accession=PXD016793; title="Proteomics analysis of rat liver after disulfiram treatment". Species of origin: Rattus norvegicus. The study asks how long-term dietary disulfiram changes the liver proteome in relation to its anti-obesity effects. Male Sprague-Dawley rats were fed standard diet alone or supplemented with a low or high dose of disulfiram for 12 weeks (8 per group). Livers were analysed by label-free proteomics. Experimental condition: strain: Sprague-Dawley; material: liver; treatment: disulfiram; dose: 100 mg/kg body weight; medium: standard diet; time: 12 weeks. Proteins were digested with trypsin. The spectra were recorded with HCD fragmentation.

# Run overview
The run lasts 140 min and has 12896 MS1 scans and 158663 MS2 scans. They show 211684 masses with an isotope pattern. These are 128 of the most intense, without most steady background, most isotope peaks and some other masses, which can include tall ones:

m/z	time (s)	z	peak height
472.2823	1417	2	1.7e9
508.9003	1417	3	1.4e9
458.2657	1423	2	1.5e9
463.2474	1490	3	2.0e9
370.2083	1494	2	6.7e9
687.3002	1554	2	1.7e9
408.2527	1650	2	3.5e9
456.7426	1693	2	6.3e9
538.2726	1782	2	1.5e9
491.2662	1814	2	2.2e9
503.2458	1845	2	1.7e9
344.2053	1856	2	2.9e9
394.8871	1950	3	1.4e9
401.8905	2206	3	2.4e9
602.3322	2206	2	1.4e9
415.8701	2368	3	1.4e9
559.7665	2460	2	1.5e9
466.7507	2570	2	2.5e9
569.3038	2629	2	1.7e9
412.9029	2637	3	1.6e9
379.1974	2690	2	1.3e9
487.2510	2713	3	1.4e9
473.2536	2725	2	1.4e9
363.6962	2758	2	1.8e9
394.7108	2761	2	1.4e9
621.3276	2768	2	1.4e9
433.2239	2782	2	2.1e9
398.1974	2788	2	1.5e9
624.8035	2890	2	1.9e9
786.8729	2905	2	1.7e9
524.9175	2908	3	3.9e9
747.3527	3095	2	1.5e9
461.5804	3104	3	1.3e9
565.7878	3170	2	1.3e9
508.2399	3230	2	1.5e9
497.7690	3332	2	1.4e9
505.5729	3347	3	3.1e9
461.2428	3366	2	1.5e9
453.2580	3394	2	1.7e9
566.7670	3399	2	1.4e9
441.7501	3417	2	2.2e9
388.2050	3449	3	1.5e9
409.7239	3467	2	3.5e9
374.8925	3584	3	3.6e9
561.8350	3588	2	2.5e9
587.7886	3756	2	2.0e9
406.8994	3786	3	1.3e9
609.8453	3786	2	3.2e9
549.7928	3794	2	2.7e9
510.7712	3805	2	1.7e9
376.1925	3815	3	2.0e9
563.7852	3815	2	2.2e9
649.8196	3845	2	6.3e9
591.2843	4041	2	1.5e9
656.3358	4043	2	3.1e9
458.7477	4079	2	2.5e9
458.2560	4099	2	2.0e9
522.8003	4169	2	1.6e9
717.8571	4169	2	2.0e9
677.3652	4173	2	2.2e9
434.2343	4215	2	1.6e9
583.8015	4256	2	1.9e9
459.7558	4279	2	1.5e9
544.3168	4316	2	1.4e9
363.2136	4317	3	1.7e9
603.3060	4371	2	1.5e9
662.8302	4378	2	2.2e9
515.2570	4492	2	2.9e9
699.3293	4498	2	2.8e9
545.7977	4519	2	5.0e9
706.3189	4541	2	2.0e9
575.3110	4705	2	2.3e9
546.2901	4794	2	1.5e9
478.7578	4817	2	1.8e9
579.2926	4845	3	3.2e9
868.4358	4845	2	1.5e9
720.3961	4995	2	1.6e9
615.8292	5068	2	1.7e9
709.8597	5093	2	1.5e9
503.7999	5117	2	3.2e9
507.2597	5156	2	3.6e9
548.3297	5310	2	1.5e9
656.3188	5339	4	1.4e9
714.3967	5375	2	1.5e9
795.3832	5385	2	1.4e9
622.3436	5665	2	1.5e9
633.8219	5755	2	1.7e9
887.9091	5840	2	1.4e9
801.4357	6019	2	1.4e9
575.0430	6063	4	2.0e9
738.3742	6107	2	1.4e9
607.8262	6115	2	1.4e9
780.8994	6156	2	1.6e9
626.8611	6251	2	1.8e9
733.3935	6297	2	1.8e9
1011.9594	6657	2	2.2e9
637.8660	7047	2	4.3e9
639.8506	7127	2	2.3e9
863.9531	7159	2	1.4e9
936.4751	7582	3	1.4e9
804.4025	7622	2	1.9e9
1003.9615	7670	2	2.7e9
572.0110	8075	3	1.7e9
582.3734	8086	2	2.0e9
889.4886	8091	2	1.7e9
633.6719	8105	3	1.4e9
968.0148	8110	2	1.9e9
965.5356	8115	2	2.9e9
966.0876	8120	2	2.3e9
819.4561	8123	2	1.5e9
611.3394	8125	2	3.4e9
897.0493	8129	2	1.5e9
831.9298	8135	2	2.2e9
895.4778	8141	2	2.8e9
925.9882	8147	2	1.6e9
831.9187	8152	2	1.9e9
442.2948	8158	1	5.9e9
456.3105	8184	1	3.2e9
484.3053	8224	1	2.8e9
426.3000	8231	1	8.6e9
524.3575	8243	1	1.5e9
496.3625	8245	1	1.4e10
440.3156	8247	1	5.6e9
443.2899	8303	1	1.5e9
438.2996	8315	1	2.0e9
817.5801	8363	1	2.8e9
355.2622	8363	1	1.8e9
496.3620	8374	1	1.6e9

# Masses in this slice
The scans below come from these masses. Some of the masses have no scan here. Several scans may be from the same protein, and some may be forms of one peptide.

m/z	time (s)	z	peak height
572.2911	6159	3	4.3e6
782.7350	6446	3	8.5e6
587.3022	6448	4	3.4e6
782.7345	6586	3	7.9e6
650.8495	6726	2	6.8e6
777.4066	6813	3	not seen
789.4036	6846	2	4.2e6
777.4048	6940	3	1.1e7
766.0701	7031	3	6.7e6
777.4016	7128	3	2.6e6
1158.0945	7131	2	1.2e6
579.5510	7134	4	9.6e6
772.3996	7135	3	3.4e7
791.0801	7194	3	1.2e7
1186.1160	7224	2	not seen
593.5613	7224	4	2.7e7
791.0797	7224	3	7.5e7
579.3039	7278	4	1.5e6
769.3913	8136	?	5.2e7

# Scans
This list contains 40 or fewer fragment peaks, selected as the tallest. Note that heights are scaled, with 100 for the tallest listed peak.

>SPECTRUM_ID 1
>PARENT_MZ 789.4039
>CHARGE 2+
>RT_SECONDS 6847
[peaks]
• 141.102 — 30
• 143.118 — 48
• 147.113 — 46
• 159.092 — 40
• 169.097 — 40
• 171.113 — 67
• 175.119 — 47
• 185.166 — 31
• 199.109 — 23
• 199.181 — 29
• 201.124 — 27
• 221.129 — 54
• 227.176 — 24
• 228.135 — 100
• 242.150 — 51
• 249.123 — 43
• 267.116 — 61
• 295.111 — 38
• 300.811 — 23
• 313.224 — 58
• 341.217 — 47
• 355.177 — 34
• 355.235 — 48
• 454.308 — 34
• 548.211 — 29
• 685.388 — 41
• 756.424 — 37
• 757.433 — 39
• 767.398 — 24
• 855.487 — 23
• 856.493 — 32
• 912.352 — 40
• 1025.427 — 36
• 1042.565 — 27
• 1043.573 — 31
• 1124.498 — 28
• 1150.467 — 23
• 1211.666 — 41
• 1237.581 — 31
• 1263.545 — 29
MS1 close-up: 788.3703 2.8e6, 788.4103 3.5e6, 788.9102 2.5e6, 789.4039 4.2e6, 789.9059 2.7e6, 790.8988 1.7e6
Best candidate: VAGLLVLNYSHDYN
Conf.: 0.99
Competing matches: none
Peak identities:
143.12: a2
171.11: b2
228.14: b3
242.15: internal AGL
313.22: a4
341.22: b4
355.24: internal AGLL
454.31: b5
548.21: y4
912.35: y7
1025.43: y8
1124.50: y9
1237.58: y10

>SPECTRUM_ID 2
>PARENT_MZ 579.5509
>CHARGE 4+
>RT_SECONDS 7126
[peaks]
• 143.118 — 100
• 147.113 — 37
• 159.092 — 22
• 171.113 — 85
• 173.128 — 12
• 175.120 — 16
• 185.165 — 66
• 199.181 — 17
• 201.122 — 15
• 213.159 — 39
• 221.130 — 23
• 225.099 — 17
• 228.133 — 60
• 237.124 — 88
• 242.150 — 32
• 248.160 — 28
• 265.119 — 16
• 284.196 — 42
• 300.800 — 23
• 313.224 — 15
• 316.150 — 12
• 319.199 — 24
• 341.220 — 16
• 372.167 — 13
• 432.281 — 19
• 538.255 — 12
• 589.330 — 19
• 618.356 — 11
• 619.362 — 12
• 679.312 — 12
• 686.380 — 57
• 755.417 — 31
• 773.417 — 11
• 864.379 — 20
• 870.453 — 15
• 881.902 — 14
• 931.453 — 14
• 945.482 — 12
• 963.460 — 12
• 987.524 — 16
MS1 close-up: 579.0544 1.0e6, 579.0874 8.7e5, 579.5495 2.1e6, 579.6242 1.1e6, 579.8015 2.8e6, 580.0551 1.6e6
Against scan 1, the neutral mass is about 737.38 Da heavier. Recurring here: scan 1's b2, b3 and b4.
Best candidate: VAGLLVLNYSHDYN(+0.98)HWLATK
Conf.: 0.85
Competing matches: VAGLLVLN(+0.98)YSHDYNHWLATK, 0.10
Peak identities for the leading candidate:
143.12: a2
147.11: y1
159.09: immonium W
171.11: b2
185.17: internal LV-CO
213.16: internal LV
225.10: internal SH
228.13: b3
242.15: internal AGL
248.16: y2
284.20: internal GLL
313.22: a4
319.20: y3
341.22: b4
432.28: y4
618.36: y5
755.42: y6
870.45: y7
881.90: y14++
931.45: y15++

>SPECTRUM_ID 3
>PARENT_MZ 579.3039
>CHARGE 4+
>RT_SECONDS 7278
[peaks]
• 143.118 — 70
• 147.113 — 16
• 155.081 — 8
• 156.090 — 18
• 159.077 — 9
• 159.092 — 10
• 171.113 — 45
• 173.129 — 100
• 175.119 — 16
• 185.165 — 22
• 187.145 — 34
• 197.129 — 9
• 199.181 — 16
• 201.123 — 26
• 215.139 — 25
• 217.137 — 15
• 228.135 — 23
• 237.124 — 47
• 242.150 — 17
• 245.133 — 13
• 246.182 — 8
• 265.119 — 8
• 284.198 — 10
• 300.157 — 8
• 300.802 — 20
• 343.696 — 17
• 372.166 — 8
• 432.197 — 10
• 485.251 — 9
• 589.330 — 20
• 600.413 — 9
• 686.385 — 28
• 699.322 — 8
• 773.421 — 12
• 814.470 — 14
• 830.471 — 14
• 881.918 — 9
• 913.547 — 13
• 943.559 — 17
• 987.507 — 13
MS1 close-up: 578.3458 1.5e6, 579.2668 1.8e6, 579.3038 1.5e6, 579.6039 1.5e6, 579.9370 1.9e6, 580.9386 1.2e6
Against scan 2, the neutral mass is about 0.99 Da lighter. Recurring here: that scan's b2, b3 and y1.
Best candidate: VAGLLVLNYSHDYNHWLATK
Conf.: 0.90
Competing matches: none
Peak identities:
143.12: a2
147.11: y1
159.09: immonium W
171.11: b2
228.14: b3
242.15: internal AGL
284.20: internal GLL
943.56: b9
987.51: y16++

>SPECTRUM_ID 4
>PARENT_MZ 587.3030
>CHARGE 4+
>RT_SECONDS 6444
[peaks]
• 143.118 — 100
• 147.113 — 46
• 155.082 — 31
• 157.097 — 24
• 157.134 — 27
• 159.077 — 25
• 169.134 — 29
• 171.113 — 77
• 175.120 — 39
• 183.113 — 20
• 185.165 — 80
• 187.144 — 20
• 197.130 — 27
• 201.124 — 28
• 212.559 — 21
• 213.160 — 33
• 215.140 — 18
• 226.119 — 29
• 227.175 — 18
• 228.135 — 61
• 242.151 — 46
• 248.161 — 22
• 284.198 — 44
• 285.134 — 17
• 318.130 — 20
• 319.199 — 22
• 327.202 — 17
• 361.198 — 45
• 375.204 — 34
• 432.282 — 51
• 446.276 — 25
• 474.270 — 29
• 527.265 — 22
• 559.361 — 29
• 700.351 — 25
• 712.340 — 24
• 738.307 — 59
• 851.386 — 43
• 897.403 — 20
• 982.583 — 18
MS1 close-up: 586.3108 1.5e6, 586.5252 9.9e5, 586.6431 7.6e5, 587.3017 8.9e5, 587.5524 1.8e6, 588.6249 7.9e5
Best candidate: VAGLLVLNYSHDYNHW(+31.99)LATK
Conf.: 0.30
Competing matches: none
Peak identities:
143.12: a2
147.11: y1
171.11: b2
228.14: b3
242.15: internal AGL
248.16: y2
284.20: internal GLL
319.20: y3
327.20: internal VLN
432.28: y4
700.35: b18+++

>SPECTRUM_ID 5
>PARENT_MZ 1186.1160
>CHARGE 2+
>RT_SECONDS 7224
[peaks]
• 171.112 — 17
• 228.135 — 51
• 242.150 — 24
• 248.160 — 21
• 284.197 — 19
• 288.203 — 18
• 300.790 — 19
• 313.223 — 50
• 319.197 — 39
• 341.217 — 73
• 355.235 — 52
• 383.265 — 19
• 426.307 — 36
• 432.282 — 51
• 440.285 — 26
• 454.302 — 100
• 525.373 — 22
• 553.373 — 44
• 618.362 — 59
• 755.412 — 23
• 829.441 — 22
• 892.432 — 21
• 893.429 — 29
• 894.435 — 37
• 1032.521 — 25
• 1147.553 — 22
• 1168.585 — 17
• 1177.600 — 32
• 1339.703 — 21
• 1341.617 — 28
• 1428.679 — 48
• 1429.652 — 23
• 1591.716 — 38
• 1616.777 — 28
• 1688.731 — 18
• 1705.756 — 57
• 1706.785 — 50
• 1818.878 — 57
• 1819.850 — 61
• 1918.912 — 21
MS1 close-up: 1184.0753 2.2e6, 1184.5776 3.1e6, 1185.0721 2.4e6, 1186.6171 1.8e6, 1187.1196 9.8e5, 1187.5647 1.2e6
Compared with scan 2, the neutral mass is about 56.04 Da heavier. Shared peaks include that scan's b2, b3, b4, y2, y3, y4, y5 and y6.
Best candidate: VAGLLVLNYSH(+57.02)DYNHWLATK
Conf.: 0.90
Competing matches: none
Peak identities:
171.11: b2
228.14: b3
242.15: internal AGL
248.16: y2
284.20: internal GLL
313.22: a4
319.20: y3
341.22: b4
355.24: internal AGLL
383.27: internal GLLV
426.31: a5
432.28: y4
440.29: internal LVLN
454.30: b5
525.37: a6
553.37: b6
618.36: y5
755.41: y6
1032.52: y8
1147.55: y9
1177.60: precursor-NH3++
1339.70: b12
1341.62: y10
1428.68: y11
1591.72: y12
1616.78: b14
1688.73: y13-NH3
1705.76: y13
1818.88: y14

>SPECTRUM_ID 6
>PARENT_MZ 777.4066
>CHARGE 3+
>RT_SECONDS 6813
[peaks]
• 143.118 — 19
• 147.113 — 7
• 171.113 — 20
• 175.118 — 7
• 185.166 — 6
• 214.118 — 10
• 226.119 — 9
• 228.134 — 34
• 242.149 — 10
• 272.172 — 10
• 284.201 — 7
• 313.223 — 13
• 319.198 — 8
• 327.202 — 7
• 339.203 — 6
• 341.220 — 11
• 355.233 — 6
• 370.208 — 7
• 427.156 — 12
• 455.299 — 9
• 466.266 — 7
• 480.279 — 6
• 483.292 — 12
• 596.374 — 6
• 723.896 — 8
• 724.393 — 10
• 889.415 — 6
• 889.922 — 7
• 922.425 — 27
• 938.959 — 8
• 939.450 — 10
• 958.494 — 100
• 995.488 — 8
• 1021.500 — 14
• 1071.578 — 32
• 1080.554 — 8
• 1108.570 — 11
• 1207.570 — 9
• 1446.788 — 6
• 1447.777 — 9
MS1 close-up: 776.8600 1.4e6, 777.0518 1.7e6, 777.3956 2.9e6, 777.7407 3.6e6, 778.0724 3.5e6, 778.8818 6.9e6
Best candidate: VAGLLVLNYSHDYNHW(+15.99)LATK
Conf.: 0.30
Competing matches: none
Peak identities:
143.12: a2
147.11: y1
171.11: b2
228.13: b3
242.15: internal AGL
313.22: a4
319.20: y3
327.20: internal VLN
341.22: b4
355.23: internal AGLL
889.42: y14++
889.92: y14++ 13C
938.96: y15++
995.49: y16++
1080.55: y18++

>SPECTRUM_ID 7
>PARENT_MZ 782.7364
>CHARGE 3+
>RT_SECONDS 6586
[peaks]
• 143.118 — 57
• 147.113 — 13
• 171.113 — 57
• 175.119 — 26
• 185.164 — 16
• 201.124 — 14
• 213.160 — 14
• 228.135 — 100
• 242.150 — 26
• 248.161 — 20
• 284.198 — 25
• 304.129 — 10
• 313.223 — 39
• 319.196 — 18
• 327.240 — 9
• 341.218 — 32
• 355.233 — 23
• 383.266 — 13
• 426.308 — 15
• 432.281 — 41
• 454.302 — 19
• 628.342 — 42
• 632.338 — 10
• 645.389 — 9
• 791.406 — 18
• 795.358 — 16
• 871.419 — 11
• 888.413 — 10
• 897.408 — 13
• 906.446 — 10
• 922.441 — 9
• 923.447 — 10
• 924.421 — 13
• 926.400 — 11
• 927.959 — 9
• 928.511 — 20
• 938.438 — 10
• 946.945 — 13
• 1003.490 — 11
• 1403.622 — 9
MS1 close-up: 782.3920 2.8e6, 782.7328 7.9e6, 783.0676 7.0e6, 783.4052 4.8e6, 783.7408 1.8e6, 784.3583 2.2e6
Relative to scan 5, this peptide measures about 25.03 Da lighter. Recurring here: that scan's b2, b3, b4, b5, y2, y3 and y4. Shifted by that mass: scan 5's y11 to 1403.62.
Best candidate: VAGLLVLNYSHDYNHW(+31.99)LATK
Conf.: 0.80
Competing matches: none
Peak identities:
143.12: a2
147.11: y1
171.11: b2
185.16: internal LV-CO
213.16: internal LV
228.14: b3
242.15: internal AGL
248.16: y2
284.20: internal GLL
313.22: a4
319.20: y3
341.22: b4
355.23: internal AGLL
383.27: internal GLLV
426.31: a5
432.28: y4
454.30: b5
632.34: y5-H2O
888.41: y14-H2O++
897.41: y14++
938.44: y15-NH3++
946.95: y15++
1003.49: y16++
1403.62: y11

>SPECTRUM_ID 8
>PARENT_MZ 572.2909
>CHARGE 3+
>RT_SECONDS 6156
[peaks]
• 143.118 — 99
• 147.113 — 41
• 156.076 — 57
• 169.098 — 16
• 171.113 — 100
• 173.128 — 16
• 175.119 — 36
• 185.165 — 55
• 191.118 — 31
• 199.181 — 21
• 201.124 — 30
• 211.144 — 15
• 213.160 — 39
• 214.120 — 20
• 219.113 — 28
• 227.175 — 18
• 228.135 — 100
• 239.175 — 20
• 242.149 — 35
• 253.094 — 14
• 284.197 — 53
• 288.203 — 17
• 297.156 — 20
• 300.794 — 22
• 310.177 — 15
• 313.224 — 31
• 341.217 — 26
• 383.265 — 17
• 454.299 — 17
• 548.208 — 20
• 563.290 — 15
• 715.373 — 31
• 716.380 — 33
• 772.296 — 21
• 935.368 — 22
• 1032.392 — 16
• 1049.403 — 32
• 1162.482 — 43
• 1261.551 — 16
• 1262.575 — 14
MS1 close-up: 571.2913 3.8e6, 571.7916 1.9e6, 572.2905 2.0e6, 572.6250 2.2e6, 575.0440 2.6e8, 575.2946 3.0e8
Relative to scan 1, the neutral mass is about 137.06 Da heavier. The peaks in common include that scan's b2, b3, b4 and b5. Shifted by that mass: scan 1's y7 to 1049.40 (y8 here), y8 to 1162.48 (y9 here), y9 to 1261.55 (y10 here).
Best candidate: VAGLLVLNYSHDYNH
Conf.: 0.99
Competing matches: none
Peak identities:
143.12: a2
156.08: y1
171.11: b2
185.17: internal LV-CO
199.18: internal LL-CO
213.16: internal LV
227.18: internal LL
228.14: b3
242.15: internal AGL
253.09: y2-NH3
284.20: internal GLL
313.22: a4
341.22: b4
383.27: internal GLLV
454.30: b5
548.21: y4
772.30: y6
935.37: y7
1032.39: y8-NH3
1049.40: y8
1162.48: y9
1261.55: y10

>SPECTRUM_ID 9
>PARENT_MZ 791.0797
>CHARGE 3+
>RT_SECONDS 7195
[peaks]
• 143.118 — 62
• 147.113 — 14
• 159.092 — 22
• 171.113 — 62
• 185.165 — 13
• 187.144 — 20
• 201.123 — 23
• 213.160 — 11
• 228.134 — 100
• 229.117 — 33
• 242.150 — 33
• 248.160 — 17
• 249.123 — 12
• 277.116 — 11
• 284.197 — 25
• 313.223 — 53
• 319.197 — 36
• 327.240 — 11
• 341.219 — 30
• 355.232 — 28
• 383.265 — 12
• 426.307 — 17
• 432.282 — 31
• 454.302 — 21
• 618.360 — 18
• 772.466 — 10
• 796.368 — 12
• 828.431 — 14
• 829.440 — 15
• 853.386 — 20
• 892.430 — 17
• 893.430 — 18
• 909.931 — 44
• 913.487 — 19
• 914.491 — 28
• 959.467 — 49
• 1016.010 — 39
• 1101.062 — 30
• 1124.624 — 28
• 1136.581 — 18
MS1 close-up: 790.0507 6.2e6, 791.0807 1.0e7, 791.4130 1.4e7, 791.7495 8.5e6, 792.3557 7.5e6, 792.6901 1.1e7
Best candidate: VAGLLVLNYSHDYNH(+57.02)WLATK
Conf.: 0.40
Competing matches: VAGLLVLNYSH(+57.02)DYNHWLATK, 0.30
Peak identities for the leading candidate:
143.12: a2
147.11: y1
159.09: immonium W
171.11: b2
185.17: internal LV-CO
213.16: internal LV
228.13: b3
242.15: internal AGL
248.16: y2
284.20: internal GLL
313.22: a4
319.20: y3
341.22: b4
355.23: internal AGLL
383.27: internal GLLV
426.31: a5
432.28: y4
454.30: b5
618.36: y5
796.37: y12++
853.39: y13++
909.93: y14++
959.47: y15++
1016.01: y16++
1101.06: y18++
1136.58: y19++

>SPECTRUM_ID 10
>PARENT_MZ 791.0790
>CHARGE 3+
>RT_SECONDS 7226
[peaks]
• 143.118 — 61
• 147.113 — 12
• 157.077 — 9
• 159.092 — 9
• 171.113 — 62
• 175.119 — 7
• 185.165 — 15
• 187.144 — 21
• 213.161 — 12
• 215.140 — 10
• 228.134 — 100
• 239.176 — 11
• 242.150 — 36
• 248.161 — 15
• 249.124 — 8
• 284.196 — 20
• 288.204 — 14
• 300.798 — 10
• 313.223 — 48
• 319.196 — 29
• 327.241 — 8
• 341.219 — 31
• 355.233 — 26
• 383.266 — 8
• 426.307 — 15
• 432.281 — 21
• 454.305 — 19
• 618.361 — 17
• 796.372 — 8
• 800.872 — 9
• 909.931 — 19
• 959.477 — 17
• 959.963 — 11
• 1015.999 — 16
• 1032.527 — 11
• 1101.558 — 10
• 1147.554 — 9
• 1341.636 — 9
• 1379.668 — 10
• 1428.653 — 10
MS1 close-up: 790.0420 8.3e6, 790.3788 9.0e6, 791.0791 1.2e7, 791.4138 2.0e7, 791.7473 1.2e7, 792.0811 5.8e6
The same neutral mass as scan 5, at another charge and at about the same time. The peaks in common include scan 5's b5, y2, y3, y4, y5, y8, y9 and y10.
Best candidate: VAGLLVLNYSH(+57.02)DYNHWLATK
Conf.: 0.90
Competing matches: none
Peak identities:
143.12: a2
147.11: y1
159.09: immonium W
171.11: b2
185.17: internal LV-CO
213.16: internal LV
228.13: b3
242.15: internal AGL
248.16: y2
284.20: internal GLL
313.22: a4
319.20: y3
341.22: b4
355.23: internal AGLL
383.27: internal GLLV
426.31: a5
432.28: y4
454.31: b5
618.36: y5
796.37: y12++
909.93: y14++
1016.00: y16++
1032.53: y8
1147.55: y9
1341.64: y10

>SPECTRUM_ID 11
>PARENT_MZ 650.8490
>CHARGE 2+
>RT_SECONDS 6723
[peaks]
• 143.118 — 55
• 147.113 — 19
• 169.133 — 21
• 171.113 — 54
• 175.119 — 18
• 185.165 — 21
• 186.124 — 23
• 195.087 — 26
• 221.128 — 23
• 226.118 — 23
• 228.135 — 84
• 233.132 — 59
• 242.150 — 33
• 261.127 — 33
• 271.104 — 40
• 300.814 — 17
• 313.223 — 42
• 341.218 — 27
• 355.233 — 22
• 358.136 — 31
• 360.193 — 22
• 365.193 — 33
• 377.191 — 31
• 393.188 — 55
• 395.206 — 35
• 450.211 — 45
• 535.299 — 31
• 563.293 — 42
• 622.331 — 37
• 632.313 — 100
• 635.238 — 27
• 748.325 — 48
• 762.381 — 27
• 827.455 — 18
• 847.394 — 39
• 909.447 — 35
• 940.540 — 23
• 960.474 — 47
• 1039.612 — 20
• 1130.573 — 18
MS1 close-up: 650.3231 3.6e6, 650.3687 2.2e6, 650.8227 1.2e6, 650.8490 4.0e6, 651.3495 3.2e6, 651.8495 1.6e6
Relative to scan 1, this peptide measures about 277.11 Da lighter. The peaks in common include that scan's b2, b3 and b4. Shifted by that mass: that scan's y4 to 271.10 (y2 here), y7 to 635.24 (y5 here), y8 to 748.33 (y6 here), y9 to 847.39 (y7 here), y10 to 960.47 (y8 here).
Best candidate: VAGLLVLNYSHD
Conf.: 0.99
Competing matches: none
Peak identities:
143.12: a2
171.11: b2
228.14: b3
242.15: internal AGL
271.10: y2
313.22: a4
341.22: b4
355.23: internal AGLL
358.14: y3
635.24: y5
748.33: y6
847.39: y7
960.47: y8
1130.57: y10

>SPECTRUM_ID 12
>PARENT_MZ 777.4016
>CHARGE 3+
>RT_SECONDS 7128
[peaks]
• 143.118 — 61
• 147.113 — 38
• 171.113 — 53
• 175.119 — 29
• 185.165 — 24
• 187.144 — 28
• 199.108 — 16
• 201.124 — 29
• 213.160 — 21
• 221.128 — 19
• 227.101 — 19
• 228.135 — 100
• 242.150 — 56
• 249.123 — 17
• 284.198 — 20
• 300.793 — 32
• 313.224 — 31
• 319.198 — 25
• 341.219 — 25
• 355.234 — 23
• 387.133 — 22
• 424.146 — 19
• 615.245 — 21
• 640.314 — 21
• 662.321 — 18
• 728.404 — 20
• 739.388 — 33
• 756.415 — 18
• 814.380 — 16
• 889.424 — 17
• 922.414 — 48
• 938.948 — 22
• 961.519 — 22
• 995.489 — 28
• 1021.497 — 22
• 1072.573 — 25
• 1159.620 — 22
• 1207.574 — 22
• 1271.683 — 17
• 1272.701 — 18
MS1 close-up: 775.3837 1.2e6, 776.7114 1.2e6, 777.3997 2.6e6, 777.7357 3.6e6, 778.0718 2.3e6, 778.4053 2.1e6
Best candidate: VAGLLVLNYSHDYNHW(+15.99)LATK
Conf.: 0.30
Competing matches: none
Peak identities:
143.12: a2
147.11: y1
171.11: b2
228.14: b3
242.15: internal AGL
284.20: internal GLL
313.22: a4
319.20: y3
341.22: b4
355.23: internal AGLL
889.42: y14++
938.95: y15++
995.49: y16++

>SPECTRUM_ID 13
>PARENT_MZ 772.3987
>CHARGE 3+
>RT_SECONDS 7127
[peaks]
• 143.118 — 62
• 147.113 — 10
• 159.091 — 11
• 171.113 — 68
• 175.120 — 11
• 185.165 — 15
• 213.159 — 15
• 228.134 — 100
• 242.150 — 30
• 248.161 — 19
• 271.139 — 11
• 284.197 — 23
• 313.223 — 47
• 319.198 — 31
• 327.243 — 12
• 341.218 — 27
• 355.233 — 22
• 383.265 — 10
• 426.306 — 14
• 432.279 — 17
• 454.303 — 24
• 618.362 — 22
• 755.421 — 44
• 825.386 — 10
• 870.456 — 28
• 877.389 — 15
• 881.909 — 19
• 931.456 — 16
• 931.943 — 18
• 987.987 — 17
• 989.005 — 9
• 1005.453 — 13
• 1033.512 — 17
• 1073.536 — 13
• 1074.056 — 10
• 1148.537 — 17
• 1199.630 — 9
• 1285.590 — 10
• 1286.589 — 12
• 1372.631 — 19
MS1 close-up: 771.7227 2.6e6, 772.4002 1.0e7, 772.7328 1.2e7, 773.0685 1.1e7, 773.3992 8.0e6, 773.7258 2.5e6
Same neutral mass as scan 2, at another charge and at about the same time. The peaks in common include scan 2's y2, y3, y4, y5, y6, y7, y14++ and y15++.
Best candidate: VAGLLVLNYSHDYN(+0.98)HWLATK
Conf.: 0.99
Competing matches: none
Peak identities:
143.12: a2
147.11: y1
159.09: immonium W
171.11: b2
185.17: internal LV-CO
213.16: internal LV
228.13: b3
242.15: internal AGL
248.16: y2
284.20: internal GLL
313.22: a4
319.20: y3
341.22: b4
355.23: internal AGLL
383.27: internal GLLV
426.31: a5
432.28: y4
454.30: b5
618.36: y5
755.42: y6
870.46: y7
881.91: y14++
931.46: y15++
987.99: y16++
1033.51: y8
1148.54: y9
1285.59: y10
1286.59: y10 13C
1372.63: y11

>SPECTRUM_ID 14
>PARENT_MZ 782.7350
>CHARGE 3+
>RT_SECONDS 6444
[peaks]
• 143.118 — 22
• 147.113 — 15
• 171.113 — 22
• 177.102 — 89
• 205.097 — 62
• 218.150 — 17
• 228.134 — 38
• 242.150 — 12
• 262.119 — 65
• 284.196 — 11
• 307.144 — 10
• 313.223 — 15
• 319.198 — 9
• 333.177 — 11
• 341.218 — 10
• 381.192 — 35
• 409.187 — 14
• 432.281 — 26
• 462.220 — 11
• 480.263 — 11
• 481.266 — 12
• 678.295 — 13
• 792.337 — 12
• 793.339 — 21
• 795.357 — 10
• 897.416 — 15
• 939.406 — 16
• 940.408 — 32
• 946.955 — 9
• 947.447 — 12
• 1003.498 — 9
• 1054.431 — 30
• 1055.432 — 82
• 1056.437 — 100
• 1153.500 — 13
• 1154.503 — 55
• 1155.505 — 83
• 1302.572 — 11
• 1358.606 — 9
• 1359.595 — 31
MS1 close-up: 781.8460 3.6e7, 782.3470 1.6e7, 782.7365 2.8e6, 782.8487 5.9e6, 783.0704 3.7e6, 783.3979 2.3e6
Best candidate: VAGLLVLNYSHDYNHW(+31.99)LATK
Conf.: 0.35
Competing matches: none
Peak identities:
143.12: a2
147.11: y1
171.11: b2
228.13: b3
313.22: a4
319.20: y3
341.22: b4
432.28: y4
897.42: y14++
946.96: y15++
1003.50: y16++

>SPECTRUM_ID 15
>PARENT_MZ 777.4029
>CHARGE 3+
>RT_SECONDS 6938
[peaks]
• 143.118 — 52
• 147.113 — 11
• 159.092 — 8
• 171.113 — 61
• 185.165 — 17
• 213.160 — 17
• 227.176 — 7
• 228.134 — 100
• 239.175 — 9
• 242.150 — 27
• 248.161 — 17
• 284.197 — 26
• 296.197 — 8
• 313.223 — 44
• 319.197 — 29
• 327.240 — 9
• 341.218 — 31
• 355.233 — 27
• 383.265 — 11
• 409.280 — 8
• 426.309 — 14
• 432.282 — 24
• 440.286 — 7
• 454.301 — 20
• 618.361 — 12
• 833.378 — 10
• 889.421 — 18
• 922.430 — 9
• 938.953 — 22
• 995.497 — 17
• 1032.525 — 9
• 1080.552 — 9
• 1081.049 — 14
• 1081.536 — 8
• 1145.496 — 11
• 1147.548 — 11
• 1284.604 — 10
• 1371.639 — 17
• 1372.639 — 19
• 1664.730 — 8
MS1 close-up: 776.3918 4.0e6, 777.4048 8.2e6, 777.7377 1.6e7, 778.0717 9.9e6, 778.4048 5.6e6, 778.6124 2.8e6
Best candidate: no peptide assigned

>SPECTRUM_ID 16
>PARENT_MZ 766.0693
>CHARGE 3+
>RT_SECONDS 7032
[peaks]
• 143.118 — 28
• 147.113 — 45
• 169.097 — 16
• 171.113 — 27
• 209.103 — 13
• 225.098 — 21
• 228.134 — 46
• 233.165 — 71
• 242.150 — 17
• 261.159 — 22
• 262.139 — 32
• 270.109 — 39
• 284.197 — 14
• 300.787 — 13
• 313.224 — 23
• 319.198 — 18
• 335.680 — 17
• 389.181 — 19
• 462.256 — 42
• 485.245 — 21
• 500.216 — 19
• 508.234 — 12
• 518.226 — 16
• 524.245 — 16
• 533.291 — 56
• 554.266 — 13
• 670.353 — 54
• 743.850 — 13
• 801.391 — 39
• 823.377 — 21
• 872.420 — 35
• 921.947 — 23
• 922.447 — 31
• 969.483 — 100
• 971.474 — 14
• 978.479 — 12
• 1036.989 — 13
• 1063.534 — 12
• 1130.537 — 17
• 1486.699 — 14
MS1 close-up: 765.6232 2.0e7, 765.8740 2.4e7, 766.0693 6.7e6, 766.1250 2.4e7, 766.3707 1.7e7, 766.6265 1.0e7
Best candidate: VAGLLVLNYSHD(-18.01)YNHWLATK
Conf.: 0.25
Competing matches: VAGLLVLNYS(-18.01)HDYNHWLATK, 0.10
Peak identities for the leading candidate:
143.12: a2
147.11: y1
171.11: b2
228.13: b3
242.15: internal AGL
284.20: internal GLL
319.20: y3
872.42: y14++
921.95: y15++
922.45: y15++ 13C
969.48: y16-H2O++
978.48: y16++
1063.53: y18++

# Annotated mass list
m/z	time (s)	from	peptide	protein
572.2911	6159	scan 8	VAGLLVLNYSHDYNH	Cps1
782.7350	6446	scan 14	VAGLLVLNYSHDYNHW(+31.99)LATK (only a guess)	Cps1, if the peptide is right
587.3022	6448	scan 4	VAGLLVLNYSHDYNHW(+31.99)LATK (only a guess)	Cps1, if the peptide is right
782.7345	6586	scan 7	VAGLLVLNYSHDYNHW(+31.99)LATK (uncertain)	Cps1, if the peptide is right
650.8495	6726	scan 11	VAGLLVLNYSHD	Cps1
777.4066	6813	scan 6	VAGLLVLNYSHDYNHW(+15.99)LATK (only a guess)	Cps1, if the peptide is right
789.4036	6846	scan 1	VAGLLVLNYSHDYN	Cps1
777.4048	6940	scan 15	not assigned	-
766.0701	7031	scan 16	VAGLLVLNYSHD(-18.01)YNHWLATK (only a guess)	Cps1, if the peptide is right
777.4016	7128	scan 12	VAGLLVLNYSHDYNHW(+15.99)LATK (only a guess)	Cps1, if the peptide is right
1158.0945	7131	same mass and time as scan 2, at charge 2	VAGLLVLNYSHDYN(+0.98)HWLATK (site uncertain)	Cps1
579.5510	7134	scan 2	VAGLLVLNYSHDYN(+0.98)HWLATK (site uncertain)	Cps1
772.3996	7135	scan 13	VAGLLVLNYSHDYN(+0.98)HWLATK	Cps1
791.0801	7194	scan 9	VAGLLVLNYSHDYNH(+57.02)WLATK (only a guess)	Cps1, if the peptide is right
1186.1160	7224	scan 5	VAGLLVLNYSH(+57.02)DYNHWLATK	Cps1
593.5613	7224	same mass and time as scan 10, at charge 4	VAGLLVLNYSH(+57.02)DYNHWLATK	Cps1
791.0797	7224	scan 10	VAGLLVLNYSH(+57.02)DYNHWLATK	Cps1
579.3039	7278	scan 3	VAGLLVLNYSHDYNHWLATK	Cps1
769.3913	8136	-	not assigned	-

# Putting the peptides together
- Scans 1, 2, 3, 5, 8, 10, 11 and 13: 4 peptides of Carbamoyl-phosphate synthase [ammonia], mitochondrial (Cps1, P07756). These scans cover residues 128-147 of its 1500 residues. Scans 4, 6, 7, 9, 12, 14 and 16 may belong here too.